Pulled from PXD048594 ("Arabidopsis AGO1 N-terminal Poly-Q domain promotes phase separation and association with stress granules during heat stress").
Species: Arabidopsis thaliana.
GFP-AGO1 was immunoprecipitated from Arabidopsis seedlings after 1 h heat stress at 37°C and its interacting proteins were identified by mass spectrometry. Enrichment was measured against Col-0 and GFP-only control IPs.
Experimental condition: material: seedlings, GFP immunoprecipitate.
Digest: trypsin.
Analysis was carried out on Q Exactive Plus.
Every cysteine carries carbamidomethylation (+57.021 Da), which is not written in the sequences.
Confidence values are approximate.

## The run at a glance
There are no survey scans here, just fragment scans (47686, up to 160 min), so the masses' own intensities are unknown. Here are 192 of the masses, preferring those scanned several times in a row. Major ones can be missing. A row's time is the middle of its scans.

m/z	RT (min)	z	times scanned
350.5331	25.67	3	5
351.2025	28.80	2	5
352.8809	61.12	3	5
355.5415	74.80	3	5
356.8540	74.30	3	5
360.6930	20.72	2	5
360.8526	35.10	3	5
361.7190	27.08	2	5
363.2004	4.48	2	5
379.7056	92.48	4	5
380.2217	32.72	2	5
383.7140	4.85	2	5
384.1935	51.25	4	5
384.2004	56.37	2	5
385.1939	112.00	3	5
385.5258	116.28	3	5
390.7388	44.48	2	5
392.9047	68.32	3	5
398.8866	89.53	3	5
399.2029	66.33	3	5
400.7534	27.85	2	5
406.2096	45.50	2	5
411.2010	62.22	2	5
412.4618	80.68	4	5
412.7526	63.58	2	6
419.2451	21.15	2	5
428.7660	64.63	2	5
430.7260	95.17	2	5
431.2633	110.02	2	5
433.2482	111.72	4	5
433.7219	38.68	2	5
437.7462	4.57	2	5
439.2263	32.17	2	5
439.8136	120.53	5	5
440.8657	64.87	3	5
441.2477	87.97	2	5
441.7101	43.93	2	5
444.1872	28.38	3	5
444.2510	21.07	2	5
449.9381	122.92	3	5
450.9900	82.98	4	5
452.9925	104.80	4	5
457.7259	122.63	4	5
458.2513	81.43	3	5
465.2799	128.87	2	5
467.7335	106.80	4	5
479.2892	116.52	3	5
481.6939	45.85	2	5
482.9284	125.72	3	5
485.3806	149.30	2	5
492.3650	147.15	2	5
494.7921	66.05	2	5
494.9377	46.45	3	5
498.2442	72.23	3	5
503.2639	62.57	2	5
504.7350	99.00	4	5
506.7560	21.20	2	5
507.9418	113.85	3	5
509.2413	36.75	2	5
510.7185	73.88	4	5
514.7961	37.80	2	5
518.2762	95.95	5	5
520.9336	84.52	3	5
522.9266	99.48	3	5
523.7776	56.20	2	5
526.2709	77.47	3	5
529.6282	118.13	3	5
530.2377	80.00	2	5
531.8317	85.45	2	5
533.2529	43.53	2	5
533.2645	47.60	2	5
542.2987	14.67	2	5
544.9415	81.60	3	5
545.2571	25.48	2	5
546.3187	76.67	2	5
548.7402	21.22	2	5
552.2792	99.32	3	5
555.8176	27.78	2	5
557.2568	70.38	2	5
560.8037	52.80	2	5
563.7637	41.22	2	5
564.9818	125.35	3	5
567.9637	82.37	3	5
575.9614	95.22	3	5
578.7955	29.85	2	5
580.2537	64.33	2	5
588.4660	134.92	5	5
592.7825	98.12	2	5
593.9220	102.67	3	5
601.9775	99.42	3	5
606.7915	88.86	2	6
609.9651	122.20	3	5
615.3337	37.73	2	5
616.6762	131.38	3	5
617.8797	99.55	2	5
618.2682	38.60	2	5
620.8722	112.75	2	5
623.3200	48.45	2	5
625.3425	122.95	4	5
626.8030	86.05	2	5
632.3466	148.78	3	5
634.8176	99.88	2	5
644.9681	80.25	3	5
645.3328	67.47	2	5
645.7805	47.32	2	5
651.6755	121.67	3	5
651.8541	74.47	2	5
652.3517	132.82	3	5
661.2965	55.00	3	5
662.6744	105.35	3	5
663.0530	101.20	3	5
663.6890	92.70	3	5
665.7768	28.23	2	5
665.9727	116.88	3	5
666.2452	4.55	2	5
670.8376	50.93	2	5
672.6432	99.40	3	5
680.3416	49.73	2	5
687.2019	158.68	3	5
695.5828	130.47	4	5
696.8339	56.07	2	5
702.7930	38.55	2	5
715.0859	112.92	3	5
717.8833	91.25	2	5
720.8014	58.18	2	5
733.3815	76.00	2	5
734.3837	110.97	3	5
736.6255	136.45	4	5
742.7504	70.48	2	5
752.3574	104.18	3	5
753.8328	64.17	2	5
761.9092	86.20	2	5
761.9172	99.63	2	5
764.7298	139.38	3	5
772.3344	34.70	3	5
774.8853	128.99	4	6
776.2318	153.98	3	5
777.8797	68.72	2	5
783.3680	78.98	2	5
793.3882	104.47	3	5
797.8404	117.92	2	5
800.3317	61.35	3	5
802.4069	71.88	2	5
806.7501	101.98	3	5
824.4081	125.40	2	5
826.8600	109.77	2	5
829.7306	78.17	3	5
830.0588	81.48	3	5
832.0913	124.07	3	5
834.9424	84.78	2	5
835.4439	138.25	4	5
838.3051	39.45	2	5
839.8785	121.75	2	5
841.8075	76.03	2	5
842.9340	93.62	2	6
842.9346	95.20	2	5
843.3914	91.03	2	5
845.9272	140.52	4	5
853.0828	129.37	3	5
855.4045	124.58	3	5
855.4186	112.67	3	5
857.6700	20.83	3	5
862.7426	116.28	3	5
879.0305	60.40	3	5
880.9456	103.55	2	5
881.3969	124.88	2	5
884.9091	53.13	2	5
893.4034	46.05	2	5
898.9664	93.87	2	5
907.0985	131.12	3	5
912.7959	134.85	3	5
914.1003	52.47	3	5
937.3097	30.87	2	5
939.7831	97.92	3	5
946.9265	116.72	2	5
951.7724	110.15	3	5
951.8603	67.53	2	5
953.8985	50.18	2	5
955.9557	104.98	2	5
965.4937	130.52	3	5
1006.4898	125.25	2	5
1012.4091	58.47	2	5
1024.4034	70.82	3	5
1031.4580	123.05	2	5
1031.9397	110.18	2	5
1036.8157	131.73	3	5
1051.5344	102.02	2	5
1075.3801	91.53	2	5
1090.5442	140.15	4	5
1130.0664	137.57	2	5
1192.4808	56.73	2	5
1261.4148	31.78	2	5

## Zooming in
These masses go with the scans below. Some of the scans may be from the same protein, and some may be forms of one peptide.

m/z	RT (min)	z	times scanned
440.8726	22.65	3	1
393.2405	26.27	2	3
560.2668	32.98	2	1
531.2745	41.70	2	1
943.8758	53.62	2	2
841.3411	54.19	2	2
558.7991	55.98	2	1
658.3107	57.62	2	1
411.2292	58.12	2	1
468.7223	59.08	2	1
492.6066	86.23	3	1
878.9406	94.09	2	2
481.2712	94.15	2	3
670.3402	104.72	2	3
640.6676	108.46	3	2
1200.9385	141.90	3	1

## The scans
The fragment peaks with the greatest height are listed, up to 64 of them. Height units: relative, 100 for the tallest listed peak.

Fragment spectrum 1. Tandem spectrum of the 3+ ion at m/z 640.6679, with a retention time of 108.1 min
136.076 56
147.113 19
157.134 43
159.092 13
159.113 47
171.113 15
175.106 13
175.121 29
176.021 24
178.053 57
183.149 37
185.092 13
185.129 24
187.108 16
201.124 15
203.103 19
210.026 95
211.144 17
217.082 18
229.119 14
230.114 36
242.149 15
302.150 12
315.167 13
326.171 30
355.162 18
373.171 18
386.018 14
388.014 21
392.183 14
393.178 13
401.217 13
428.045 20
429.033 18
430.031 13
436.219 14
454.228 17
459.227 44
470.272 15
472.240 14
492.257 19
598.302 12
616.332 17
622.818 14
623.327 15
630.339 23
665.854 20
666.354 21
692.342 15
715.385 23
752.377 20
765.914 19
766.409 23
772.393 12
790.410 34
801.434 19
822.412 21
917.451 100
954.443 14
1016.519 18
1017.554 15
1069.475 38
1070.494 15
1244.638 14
Peaks accounted for:
y1 +R: 175.121
y5: 692.342
y7 +PQ: 917.451
y7^2: 459.227
y8 +V: 1016.519
y10 +EV: 1244.638
y10^2: 622.818
b2 +AI: 185.129
a2: 157.134
int YVE: 392.183
int TQY: 393.178
imm. Y: 136.076
Match: AITQYVEVVPQMEKER
Conf.: 90%
Other candidates: none in contention
Protein: DEAD-box ATP-dependent RNA helicase 40 (RH40, Q9SQV1)

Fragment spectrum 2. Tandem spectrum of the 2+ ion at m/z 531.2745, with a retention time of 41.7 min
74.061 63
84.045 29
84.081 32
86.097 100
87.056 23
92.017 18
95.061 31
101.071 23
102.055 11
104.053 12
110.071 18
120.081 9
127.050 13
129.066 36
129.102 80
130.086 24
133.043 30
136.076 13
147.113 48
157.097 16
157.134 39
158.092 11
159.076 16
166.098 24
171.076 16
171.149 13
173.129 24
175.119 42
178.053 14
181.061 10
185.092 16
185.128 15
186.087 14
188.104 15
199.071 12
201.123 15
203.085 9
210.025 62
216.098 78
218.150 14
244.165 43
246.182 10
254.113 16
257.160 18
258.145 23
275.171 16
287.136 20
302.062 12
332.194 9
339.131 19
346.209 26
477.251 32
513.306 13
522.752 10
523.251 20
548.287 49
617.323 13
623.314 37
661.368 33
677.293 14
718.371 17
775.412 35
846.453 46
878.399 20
Peaks accounted for:
y1 +K: 147.113
y2 +Q: 275.171
y3 +A: 346.209
y4 +M: 477.251
y5 +A: 548.287
y6 +L: 661.368
y7 +N: 775.412
y8 +A: 846.453
b2 +TN: 216.098
b3 +A: 287.136
y1-18: 129.102
y1-17: 130.086
y2-18: 257.160
y2-17: 258.145
b2-17: 199.071
a1: 74.061
a2: 188.104
imm. Q-17: 84.045
imm. K-17: 84.081
imm. L/I: 86.097
imm. N: 87.056
imm. Q: 101.071
imm. M: 104.053
Match: TNANLAMAQK
Conf.: 99%
Other candidates: none in contention
Protein: DEAD-box ATP-dependent RNA helicase 40 (RH40, Q9SQV1)

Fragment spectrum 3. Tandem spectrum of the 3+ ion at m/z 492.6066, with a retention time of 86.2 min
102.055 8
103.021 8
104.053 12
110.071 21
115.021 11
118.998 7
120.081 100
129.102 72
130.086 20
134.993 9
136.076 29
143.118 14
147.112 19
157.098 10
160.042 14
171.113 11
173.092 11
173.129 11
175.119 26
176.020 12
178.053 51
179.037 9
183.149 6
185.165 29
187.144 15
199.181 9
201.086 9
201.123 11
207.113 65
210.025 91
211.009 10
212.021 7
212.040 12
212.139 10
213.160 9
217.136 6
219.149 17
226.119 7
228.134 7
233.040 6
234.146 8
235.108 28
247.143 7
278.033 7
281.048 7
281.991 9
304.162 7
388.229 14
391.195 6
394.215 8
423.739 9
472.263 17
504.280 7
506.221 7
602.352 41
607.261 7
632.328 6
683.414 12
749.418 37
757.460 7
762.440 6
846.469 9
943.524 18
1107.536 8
Peaks accounted for:
y1 +K: 147.112
y6: 749.418
y7 +P: 846.469
y7^2: 423.739
y8 +P: 943.524
y8^2: 472.263
b2 +VF: 247.143
y1-18: 129.102
y1-17: 130.086
a2: 219.149
imm. E: 102.055
imm. F: 120.081
imm. Y: 136.076
Match: VFEGVPPPYDKVK selected as M+1
Conf.: 80%
Other candidates: none in contention
Protein: Large ribosomal subunit protein uL13y (RPL13AB, Q9LRX8), if the peptide is right

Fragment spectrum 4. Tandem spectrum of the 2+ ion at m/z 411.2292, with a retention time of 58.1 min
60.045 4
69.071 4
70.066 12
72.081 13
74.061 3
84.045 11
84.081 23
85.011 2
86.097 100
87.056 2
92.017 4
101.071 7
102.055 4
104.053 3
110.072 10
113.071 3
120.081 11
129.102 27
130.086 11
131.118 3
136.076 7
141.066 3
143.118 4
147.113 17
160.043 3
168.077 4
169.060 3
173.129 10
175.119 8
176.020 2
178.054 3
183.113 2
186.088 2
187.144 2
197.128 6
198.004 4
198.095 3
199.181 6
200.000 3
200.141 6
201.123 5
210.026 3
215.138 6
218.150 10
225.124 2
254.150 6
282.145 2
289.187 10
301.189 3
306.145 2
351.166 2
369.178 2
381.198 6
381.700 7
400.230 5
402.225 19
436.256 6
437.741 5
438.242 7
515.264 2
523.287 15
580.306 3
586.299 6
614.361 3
Peaks accounted for:
y1 +K: 147.113
y2 +A: 218.150
y3 +A: 289.187
y4 +F: 436.256
y5 +S: 523.287
b2 +QG: 186.088
y1-18: 129.102
y1-17: 130.086
y2-18: 200.141
y2-17: 201.123
b2-18: 168.077
b2-17: 169.060
b3-17: 282.145
b4-17: 369.178
b5-18: 515.264
b6-18: 586.299
a1: 101.071
p-18^2: 402.225
int SFA: 306.145
imm. S: 60.045
imm. Q-17: 84.045
imm. K-17: 84.081
imm. L/I: 86.097
imm. F: 120.081
Match: QGISFAAK
Conf.: 99%
Other candidates: none in contention
Protein: Monodehydroascorbate reductase 1, peroxisomal (MDAR1, Q9LFA3)

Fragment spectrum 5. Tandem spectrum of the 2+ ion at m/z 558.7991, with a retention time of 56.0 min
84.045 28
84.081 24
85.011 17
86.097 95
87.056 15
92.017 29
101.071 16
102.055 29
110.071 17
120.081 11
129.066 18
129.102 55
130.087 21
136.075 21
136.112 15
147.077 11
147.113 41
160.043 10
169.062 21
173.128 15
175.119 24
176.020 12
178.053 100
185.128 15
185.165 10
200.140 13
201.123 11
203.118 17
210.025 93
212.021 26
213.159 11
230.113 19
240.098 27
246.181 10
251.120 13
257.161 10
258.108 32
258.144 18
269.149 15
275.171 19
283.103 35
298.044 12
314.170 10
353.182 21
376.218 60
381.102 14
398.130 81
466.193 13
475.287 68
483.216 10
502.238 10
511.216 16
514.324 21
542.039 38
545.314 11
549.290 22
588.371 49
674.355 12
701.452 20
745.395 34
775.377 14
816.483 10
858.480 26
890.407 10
Peaks accounted for:
y1 +K: 147.113
y2 +Q: 275.171
y3 +T: 376.218
y4 +V: 475.287
y5 +I: 588.371
y6 +L: 701.452
y7 +D: 816.483
y1-18: 129.102
y1-17: 130.087
y2-18: 257.161
y2-17: 258.144
b2-18: 169.062
b3-18: 283.103
b4-18: 398.130
b5-18: 511.216
a1: 102.055
imm. E-18: 84.045
imm. K-17: 84.081
imm. L/I: 86.097
imm. N: 87.056
imm. Q: 101.071
Match: EGNDLIVTQK
Conf.: 99%
Other candidates: none in contention
Protein: hypothetical protein (At4g28480, A0A178V4Q1)

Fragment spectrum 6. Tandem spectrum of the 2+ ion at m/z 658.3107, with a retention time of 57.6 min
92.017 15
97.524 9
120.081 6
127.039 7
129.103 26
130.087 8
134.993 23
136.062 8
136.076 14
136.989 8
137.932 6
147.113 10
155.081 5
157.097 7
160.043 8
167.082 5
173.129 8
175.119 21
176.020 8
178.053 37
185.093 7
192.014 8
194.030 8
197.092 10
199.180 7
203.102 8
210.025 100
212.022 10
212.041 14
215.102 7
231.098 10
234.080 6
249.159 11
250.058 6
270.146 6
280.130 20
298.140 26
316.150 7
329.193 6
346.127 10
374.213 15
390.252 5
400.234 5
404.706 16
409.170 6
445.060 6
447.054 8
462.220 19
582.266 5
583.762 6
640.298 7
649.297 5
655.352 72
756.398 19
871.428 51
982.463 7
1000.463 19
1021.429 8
Peaks accounted for:
y1 +R: 175.119
y3 +GP: 329.193
y4 +A: 400.234
y7 +PAS: 655.352
y8 +T: 756.398
y9 +D: 871.428
y10 +E: 1000.463
b2 +[Acetyl]-AT: 215.102
b3 +T: 316.150
y10-18: 982.463
b2-18: 197.092
b3-18: 298.140
p-18^2: 649.297
int TPA: 270.146
int TED: 346.127
Match: [Acetyl]-ATTEDTPASAGPR
Conf.: 99%
Other candidates: none in contention
Protein: DEAD-box ATP-dependent RNA helicase 40 (RH40, Q9SQV1)

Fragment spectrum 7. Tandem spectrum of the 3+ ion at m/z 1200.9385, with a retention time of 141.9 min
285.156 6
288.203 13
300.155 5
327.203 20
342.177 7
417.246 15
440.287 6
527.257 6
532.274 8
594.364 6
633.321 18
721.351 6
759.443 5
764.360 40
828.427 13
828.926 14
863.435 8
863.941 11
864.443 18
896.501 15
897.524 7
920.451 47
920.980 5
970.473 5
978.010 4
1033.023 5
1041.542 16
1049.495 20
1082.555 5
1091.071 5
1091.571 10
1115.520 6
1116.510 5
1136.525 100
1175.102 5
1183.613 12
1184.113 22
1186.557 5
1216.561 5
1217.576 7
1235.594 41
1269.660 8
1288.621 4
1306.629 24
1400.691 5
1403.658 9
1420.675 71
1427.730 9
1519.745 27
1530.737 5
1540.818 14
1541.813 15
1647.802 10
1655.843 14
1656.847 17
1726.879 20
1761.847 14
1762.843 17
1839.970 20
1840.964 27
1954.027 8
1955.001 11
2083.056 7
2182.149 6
Peaks accounted for:
y2 +LR: 288.203
y3 +E: 417.246
y4 +D: 532.274
y5 +T: 633.321
y6 +M: 764.360
y7 +V: 863.435
y8 +G: 920.451
y9 +E: 1049.495
y10 +S: 1136.525
y11 +V: 1235.594
y12 +A: 1306.629
y13 +N: 1420.675
y14 +V: 1519.745
y15 +Q: 1647.802
y16 +N: 1761.847
y28^2: 1530.737
b3 +VVQ: 327.203
b4 +L: 440.287
b7 +TAF: 759.443
b8 +H: 896.501
b11 +PFE: 1269.660
b13 +SA: 1427.730
b14 +L: 1540.818
b15 +D: 1655.843
b15^2: 828.427
b16 +A: 1726.879
b16^2: 863.941
b17 +L: 1839.970
b19^2 +NQ: 1041.542
b20^2 +V: 1091.071
b22^2 +NA: 1183.613
y11-18: 1217.576
y12-18: 1288.621
y13-17: 1403.658
b6-18: 594.364
b19-17^2: 1033.023
b20-17^2: 1082.555
b22-17^2: 1175.102
int VNA: 285.156
int ALD: 300.155
int NQV: 342.177
b15^2 iso1: 828.926
b16^2 iso1: 864.443
b20^2 iso1: 1091.571
b22^2 iso1: 1184.113
b14 iso1: 1541.813
b15 iso1: 1656.847
y16 iso1: 1762.843
b17 iso1: 1840.964
Match: VVQLTAFHPFESALDALNQVNAVSEGVMTDELR
Conf.: 99%
Other candidates: none in contention
Protein: Nucleolar protein 56 (AT9943_LOCUS4049, A0A7G2E185)

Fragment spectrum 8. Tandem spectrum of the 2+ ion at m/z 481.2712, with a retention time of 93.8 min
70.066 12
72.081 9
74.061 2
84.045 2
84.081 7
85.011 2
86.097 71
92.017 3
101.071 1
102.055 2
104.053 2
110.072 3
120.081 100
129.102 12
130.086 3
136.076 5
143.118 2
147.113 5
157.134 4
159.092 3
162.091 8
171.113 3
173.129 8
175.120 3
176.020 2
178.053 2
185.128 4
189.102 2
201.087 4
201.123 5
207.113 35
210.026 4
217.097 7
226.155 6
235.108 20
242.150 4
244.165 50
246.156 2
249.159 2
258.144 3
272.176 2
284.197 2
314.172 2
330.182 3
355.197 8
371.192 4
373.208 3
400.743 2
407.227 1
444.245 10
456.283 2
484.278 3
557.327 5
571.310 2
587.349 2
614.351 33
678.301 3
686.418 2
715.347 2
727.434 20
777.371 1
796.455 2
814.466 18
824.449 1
Peaks accounted for:
y1 +K: 147.113
y2 +P: 244.165
y3 +E: 373.208
y4 +A: 444.245
y5 +L: 557.327
y6 +G: 614.351
y7 +L: 727.434
y8 +S: 814.466
b2 +FS: 235.108
y1-18: 129.102
y1-17: 130.086
y2-18: 226.155
y3-18: 355.197
y8-18: 796.455
b2-18: 217.097
b3-18: 330.182
a2: 207.113
int LG-28: 143.118
int LA-28: 157.134
int LG: 171.113
int SL-28: 173.129
int LA: 185.128
int AE: 201.087
int SL: 201.123
int GLA: 242.150
int SLG: 258.144
int LGL: 284.197
int LAE: 314.172
int GLAE: 371.192
imm. P: 70.066
imm. E-18: 84.045
imm. K-17: 84.081
imm. L/I: 86.097
imm. E: 102.055
imm. F: 120.081
Match: FSLGLAEPK
Conf.: 99%
Other candidates: none in contention
Protein: Nucleolar protein 56 (AT9943_LOCUS4049, A0A7G2E185)

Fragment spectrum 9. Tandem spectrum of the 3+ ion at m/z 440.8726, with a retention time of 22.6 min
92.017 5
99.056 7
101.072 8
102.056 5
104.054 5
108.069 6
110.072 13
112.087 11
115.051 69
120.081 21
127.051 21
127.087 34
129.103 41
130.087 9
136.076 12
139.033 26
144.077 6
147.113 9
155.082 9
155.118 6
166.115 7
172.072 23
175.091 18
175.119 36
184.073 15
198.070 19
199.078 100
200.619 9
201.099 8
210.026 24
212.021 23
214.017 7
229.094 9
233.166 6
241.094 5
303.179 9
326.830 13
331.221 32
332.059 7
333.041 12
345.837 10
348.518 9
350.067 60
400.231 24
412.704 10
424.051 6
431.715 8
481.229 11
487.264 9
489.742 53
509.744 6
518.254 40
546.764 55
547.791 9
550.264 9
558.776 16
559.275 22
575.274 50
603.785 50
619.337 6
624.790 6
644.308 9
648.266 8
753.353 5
Peaks accounted for:
y1 +R: 175.119
y2 +R: 331.221
y2^2: 166.115
y6^2: 412.704
y8^2 +PG: 489.742
y9^2 +G: 518.254
y10^2 +G: 546.764
y11^2 +G: 575.274
y12^2 +G: 603.785
b2 +GG: 115.051
b3 +G: 172.072
b4 +G: 229.094
y5-17: 644.308
y8-17^2: 481.229
y9-17^2: 509.744
a3: 144.077
a4: 201.099
int GP-28: 127.087
int GP: 155.082
int PGYSQD: 648.266
imm. Q: 101.072
imm. R-17: 112.087
imm. Y: 136.076
Match: GGGGGGPGYSQDRR
Conf.: 99%
Other candidates: none in contention
Protein: DEAD-box ATP-dependent RNA helicase 40 (RH40, Q9SQV1)

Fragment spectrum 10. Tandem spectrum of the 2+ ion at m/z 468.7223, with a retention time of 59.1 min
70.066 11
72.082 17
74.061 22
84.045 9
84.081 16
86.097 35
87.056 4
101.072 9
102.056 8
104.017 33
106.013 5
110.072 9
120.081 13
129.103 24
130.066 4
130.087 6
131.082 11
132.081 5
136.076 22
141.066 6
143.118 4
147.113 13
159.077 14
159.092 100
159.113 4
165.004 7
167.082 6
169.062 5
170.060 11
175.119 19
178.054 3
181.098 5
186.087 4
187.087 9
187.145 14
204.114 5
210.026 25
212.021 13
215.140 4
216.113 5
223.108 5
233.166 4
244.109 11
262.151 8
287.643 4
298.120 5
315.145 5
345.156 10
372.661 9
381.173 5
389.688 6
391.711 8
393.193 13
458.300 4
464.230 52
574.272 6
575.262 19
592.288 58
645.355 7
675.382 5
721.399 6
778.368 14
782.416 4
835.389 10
Peaks accounted for:
y1 +R: 175.119
y2 +S: 262.151
y3 +M: 393.193
y4 +A: 464.230
y5 +Q: 592.288
y6 +W: 778.368
y6^2: 389.688
y7 +G: 835.389
b2 +TG: 159.077
b3 +W: 345.156
y5-18: 574.272
y5-17: 575.262
y5-18^2: 287.643
y6-17^2: 381.173
b2-18: 141.066
a1: 74.061
a2: 131.082
int GW-28: 216.113
int GW: 244.109
int WQ: 315.145
imm. Q-17: 84.045
imm. Q: 101.072
imm. W: 159.092
Match: TGWQAMSR
Conf.: 99%
Other candidates: none in contention
Protein: Expansin-A1 (EXPA1, Q9C554)

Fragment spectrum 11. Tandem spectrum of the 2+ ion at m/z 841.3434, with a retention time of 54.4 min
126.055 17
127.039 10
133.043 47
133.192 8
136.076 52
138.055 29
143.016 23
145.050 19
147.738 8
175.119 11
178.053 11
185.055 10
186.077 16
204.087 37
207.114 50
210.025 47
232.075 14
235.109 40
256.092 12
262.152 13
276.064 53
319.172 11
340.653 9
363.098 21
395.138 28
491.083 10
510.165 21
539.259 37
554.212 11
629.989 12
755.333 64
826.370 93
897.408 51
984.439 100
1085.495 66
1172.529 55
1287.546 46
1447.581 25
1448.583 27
Peaks accounted for:
y1 +R: 175.119
y2 +S: 262.152
y3 +G: 319.172
y5 +GY: 539.259
y7 +SE: 755.333
y8 +A: 826.370
y9 +A: 897.408
y10 +S: 984.439
y11 +T: 1085.495
y12 +S: 1172.529
y13 +D: 1287.546
y14 +C: 1447.581
b2 +YA: 235.109
b3 +C: 395.138
b4 +D: 510.165
a2: 207.114
int AC: 232.075
int CD: 276.064
int CDS: 363.098
imm. C(cam): 133.043
imm. Y: 136.076
y14 iso1: 1448.583
Match: YACDSTSAASEGYGSR
Conf.: 99%
Other candidates: none in contention
Protein: 2-oxoglutarate (2OG) and Fe(II)-dependent oxygenase superfamily protein (DL4195C, F4JLS2)

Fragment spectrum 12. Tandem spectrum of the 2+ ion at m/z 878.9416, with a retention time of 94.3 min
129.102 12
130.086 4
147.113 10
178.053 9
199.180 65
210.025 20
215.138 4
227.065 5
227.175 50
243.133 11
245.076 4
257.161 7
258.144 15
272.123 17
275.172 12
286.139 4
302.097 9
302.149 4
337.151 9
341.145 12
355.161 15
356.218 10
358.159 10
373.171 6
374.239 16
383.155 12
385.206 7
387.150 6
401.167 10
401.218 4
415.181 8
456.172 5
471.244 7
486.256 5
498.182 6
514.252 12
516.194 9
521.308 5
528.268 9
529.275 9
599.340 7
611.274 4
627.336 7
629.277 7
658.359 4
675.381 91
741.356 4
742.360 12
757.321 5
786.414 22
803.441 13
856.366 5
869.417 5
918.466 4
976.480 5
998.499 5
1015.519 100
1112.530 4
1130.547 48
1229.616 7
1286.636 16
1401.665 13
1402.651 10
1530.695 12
Peaks accounted for:
y1 +K: 147.113
y2 +Q: 275.172
y3 +V: 374.239
y4 +F: 521.308
y6 +PG: 675.381
y7 +Q: 803.441
y8 +D: 918.466
y9 +P: 1015.519
y10 +D: 1130.547
y11 +V: 1229.616
y12 +G: 1286.636
y13 +D: 1401.665
y14 +E: 1530.695
b2 +IL: 227.175
b3 +E: 356.218
b4 +D: 471.244
b5 +G: 528.268
b6 +V: 627.336
b7 +D: 742.360
y1-18: 129.102
y1-17: 130.086
y2-18: 257.161
y2-17: 258.144
y6-17: 658.359
y7-17: 786.414
y9-17: 998.499
y10-18: 1112.530
a2: 199.180
a6: 599.340
int LE-28: 215.138
int ED-18: 227.065
int LE: 243.133
int ED: 245.076
int DGV: 272.123
int EDG: 302.097
int PGF: 302.149
int PDQ: 341.145
int LED: 358.159
int DGVD: 387.150
int EDGV: 401.167
int PGFV: 401.218
int LEDG: 415.181
int DPDQ: 456.172
int PGFVQ: 529.275
Match: ILEDGVDPDQPGFVQK
Conf.: 99%
Other candidates: none in contention
Protein: SWI/SNF complex component SNF12 homolog (At5g14170, Q9FMT4)

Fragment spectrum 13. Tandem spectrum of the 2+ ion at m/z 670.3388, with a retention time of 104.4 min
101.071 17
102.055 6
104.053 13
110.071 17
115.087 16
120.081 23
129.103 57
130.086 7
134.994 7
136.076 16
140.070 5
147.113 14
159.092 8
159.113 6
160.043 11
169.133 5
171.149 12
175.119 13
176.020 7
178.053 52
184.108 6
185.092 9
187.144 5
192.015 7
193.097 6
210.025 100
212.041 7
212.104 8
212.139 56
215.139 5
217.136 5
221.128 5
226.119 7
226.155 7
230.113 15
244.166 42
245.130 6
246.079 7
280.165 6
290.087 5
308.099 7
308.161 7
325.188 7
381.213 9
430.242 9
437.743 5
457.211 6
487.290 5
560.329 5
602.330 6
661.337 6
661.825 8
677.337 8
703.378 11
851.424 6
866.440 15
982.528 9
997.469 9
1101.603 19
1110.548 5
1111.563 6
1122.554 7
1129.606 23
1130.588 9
Peaks accounted for:
y1 +K: 147.113
y2 +P: 244.166
y3 +W: 430.242
y5 +AT: 602.330
y6 +T: 703.378
y7 +Y: 866.440
y8 +M: 997.469
y9 +L: 1110.548
b2 +QT: 230.113
y1-18: 129.103
y1-17: 130.086
y2-18: 226.155
b2-18: 212.104
b3-18: 325.188
b4-17: 457.211
a1: 101.071
p-18^2: 661.337
p-17^2: 661.825
imm. M: 104.053
imm. Y: 136.076
imm. W: 159.092
Match: QTLMYTATWPK
Conf.: 99%
Other candidates: none in contention
Protein: DEAD-box ATP-dependent RNA helicase 40 (RH40, Q9SQV1) (or a close relative)

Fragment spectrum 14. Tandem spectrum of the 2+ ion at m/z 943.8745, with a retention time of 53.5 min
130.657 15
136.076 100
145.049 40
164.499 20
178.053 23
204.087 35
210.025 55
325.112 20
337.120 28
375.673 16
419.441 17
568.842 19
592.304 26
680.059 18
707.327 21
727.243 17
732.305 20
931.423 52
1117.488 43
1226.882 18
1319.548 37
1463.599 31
Peaks accounted for:
y5: 592.304
y6 +D: 707.327
y8 +SH: 931.423
y10 +GE: 1117.488
y12 +SD: 1319.548
y14 +GS: 1463.599
y14^2: 732.305
b2 +[Acetyl]-MY: 337.120
imm. Y: 136.076
Match: [Acetyl]-MYSGSSDGESHDTSTQR
Conf.: 90%
Other candidates: none in contention
Protein: Probable serine/threonine-protein phosphatase 2A regulatory subunit B'' subunit TON2 (TON2, Q9FEE2)

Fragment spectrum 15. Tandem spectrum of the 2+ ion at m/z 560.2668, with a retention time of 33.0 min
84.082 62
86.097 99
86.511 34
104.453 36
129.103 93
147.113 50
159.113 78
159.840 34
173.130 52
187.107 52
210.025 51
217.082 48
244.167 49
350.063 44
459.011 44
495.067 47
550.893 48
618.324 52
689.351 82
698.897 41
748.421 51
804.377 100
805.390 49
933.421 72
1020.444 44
Peaks accounted for:
y5: 618.324
y6 +A: 689.351
y7 +D: 804.377
y8 +E: 933.421
y9 +S: 1020.444
b2 +VS: 187.107
a2: 159.113
Match: VSEDAEVQSR
Conf.: 99%
Other candidates: none in contention
Protein: Translation initiation factor eIF2B subunit epsilon (At2g34970, O64760)

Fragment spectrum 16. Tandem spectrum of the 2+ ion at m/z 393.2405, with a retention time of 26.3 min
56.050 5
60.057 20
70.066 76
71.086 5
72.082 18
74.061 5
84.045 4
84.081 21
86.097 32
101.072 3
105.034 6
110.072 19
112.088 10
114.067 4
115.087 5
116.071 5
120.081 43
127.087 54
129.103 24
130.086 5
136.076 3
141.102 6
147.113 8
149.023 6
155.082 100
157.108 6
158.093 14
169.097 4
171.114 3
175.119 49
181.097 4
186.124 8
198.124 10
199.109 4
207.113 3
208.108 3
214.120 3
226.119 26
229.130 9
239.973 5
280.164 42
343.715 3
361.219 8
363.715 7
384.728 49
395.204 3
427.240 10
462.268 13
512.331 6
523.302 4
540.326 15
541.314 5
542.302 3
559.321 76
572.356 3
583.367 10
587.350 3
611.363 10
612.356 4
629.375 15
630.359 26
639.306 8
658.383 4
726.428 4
Peaks accounted for:
y1 +R: 175.119
y6: 572.356
y7 +G: 629.375
b5: 427.240
b6 +L: 540.326
b7 +A: 611.363
y1-18: 157.108
y1-17: 158.093
y2-17: 229.130
b6-17: 523.302
a6: 512.331
a7: 583.367
p-17^2: 384.728
int AAA: 214.120
imm. L/I: 86.097
imm. R-17: 112.088
Match: RGAAALAR
Conf.: 99%
Other candidates: none in contention
Protein: Large ribosomal subunit protein uL13y (RPL13AB, Q9LRX8) (or a close relative)
Probable co-eluting peptide: GPAPTVSR [z=2] - b2 155.082, b3 226.119, y3 361.219, y4 462.268, y5 559.321, y6 630.359

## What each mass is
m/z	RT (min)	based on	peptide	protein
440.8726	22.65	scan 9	GGGGGGPGYSQDRR	RH40
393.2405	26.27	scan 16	RGAAALAR	RPL13AB (or a close relative)
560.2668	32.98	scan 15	VSEDAEVQSR	Translation initiation factor eIF2B subunit epsilon (O64760)
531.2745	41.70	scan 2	TNANLAMAQK	RH40
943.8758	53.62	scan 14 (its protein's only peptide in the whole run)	[Acetyl]-MYSGSSDGESHDTSTQR	TON2 (rests on one peptide)
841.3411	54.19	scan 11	YACDSTSAASEGYGSR	2-oxoglutarate (2OG) and Fe(II)-dependent oxygenase superfamily protein (F4JLS2)
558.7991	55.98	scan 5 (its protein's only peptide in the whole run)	EGNDLIVTQK	hypothetical protein (A0A178V4Q1) (rests on one peptide)
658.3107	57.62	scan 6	[Acetyl]-ATTEDTPASAGPR	RH40
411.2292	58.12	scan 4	QGISFAAK	MDAR1
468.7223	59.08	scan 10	TGWQAMSR	EXPA1
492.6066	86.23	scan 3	VFEGVPPPYDKVK selected as M+1 (uncertain)	RPL13AB, if the peptide is right
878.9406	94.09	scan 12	ILEDGVDPDQPGFVQK	At5g14170
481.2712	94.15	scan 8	FSLGLAEPK	Nucleolar protein 56 (A0A7G2E185)
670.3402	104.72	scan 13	QTLMYTATWPK	RH40 (or a close relative)
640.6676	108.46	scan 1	AITQYVEVVPQMEKER	RH40
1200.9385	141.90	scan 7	VVQLTAFHPFESALDALNQVNAVSEGVMTDELR	Nucleolar protein 56 (A0A7G2E185)

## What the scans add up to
- Scans 1, 2, 6, 9 and 13: 5 peptides of DEAD-box ATP-dependent RNA helicase 40 (RH40, Q9SQV1). These scans cover residues 2-14, 264-273, 614-624, 653-668 and 816-829 of its 1088 residues. 1 of the peptides could also come from a close relative.
- Scans 7 and 8: 2 peptides of Nucleolar protein 56 (AT9943_LOCUS4049, A0A7G2E185). These scans cover residues 1132-1164 and 1182-1190 of its 1663 residues.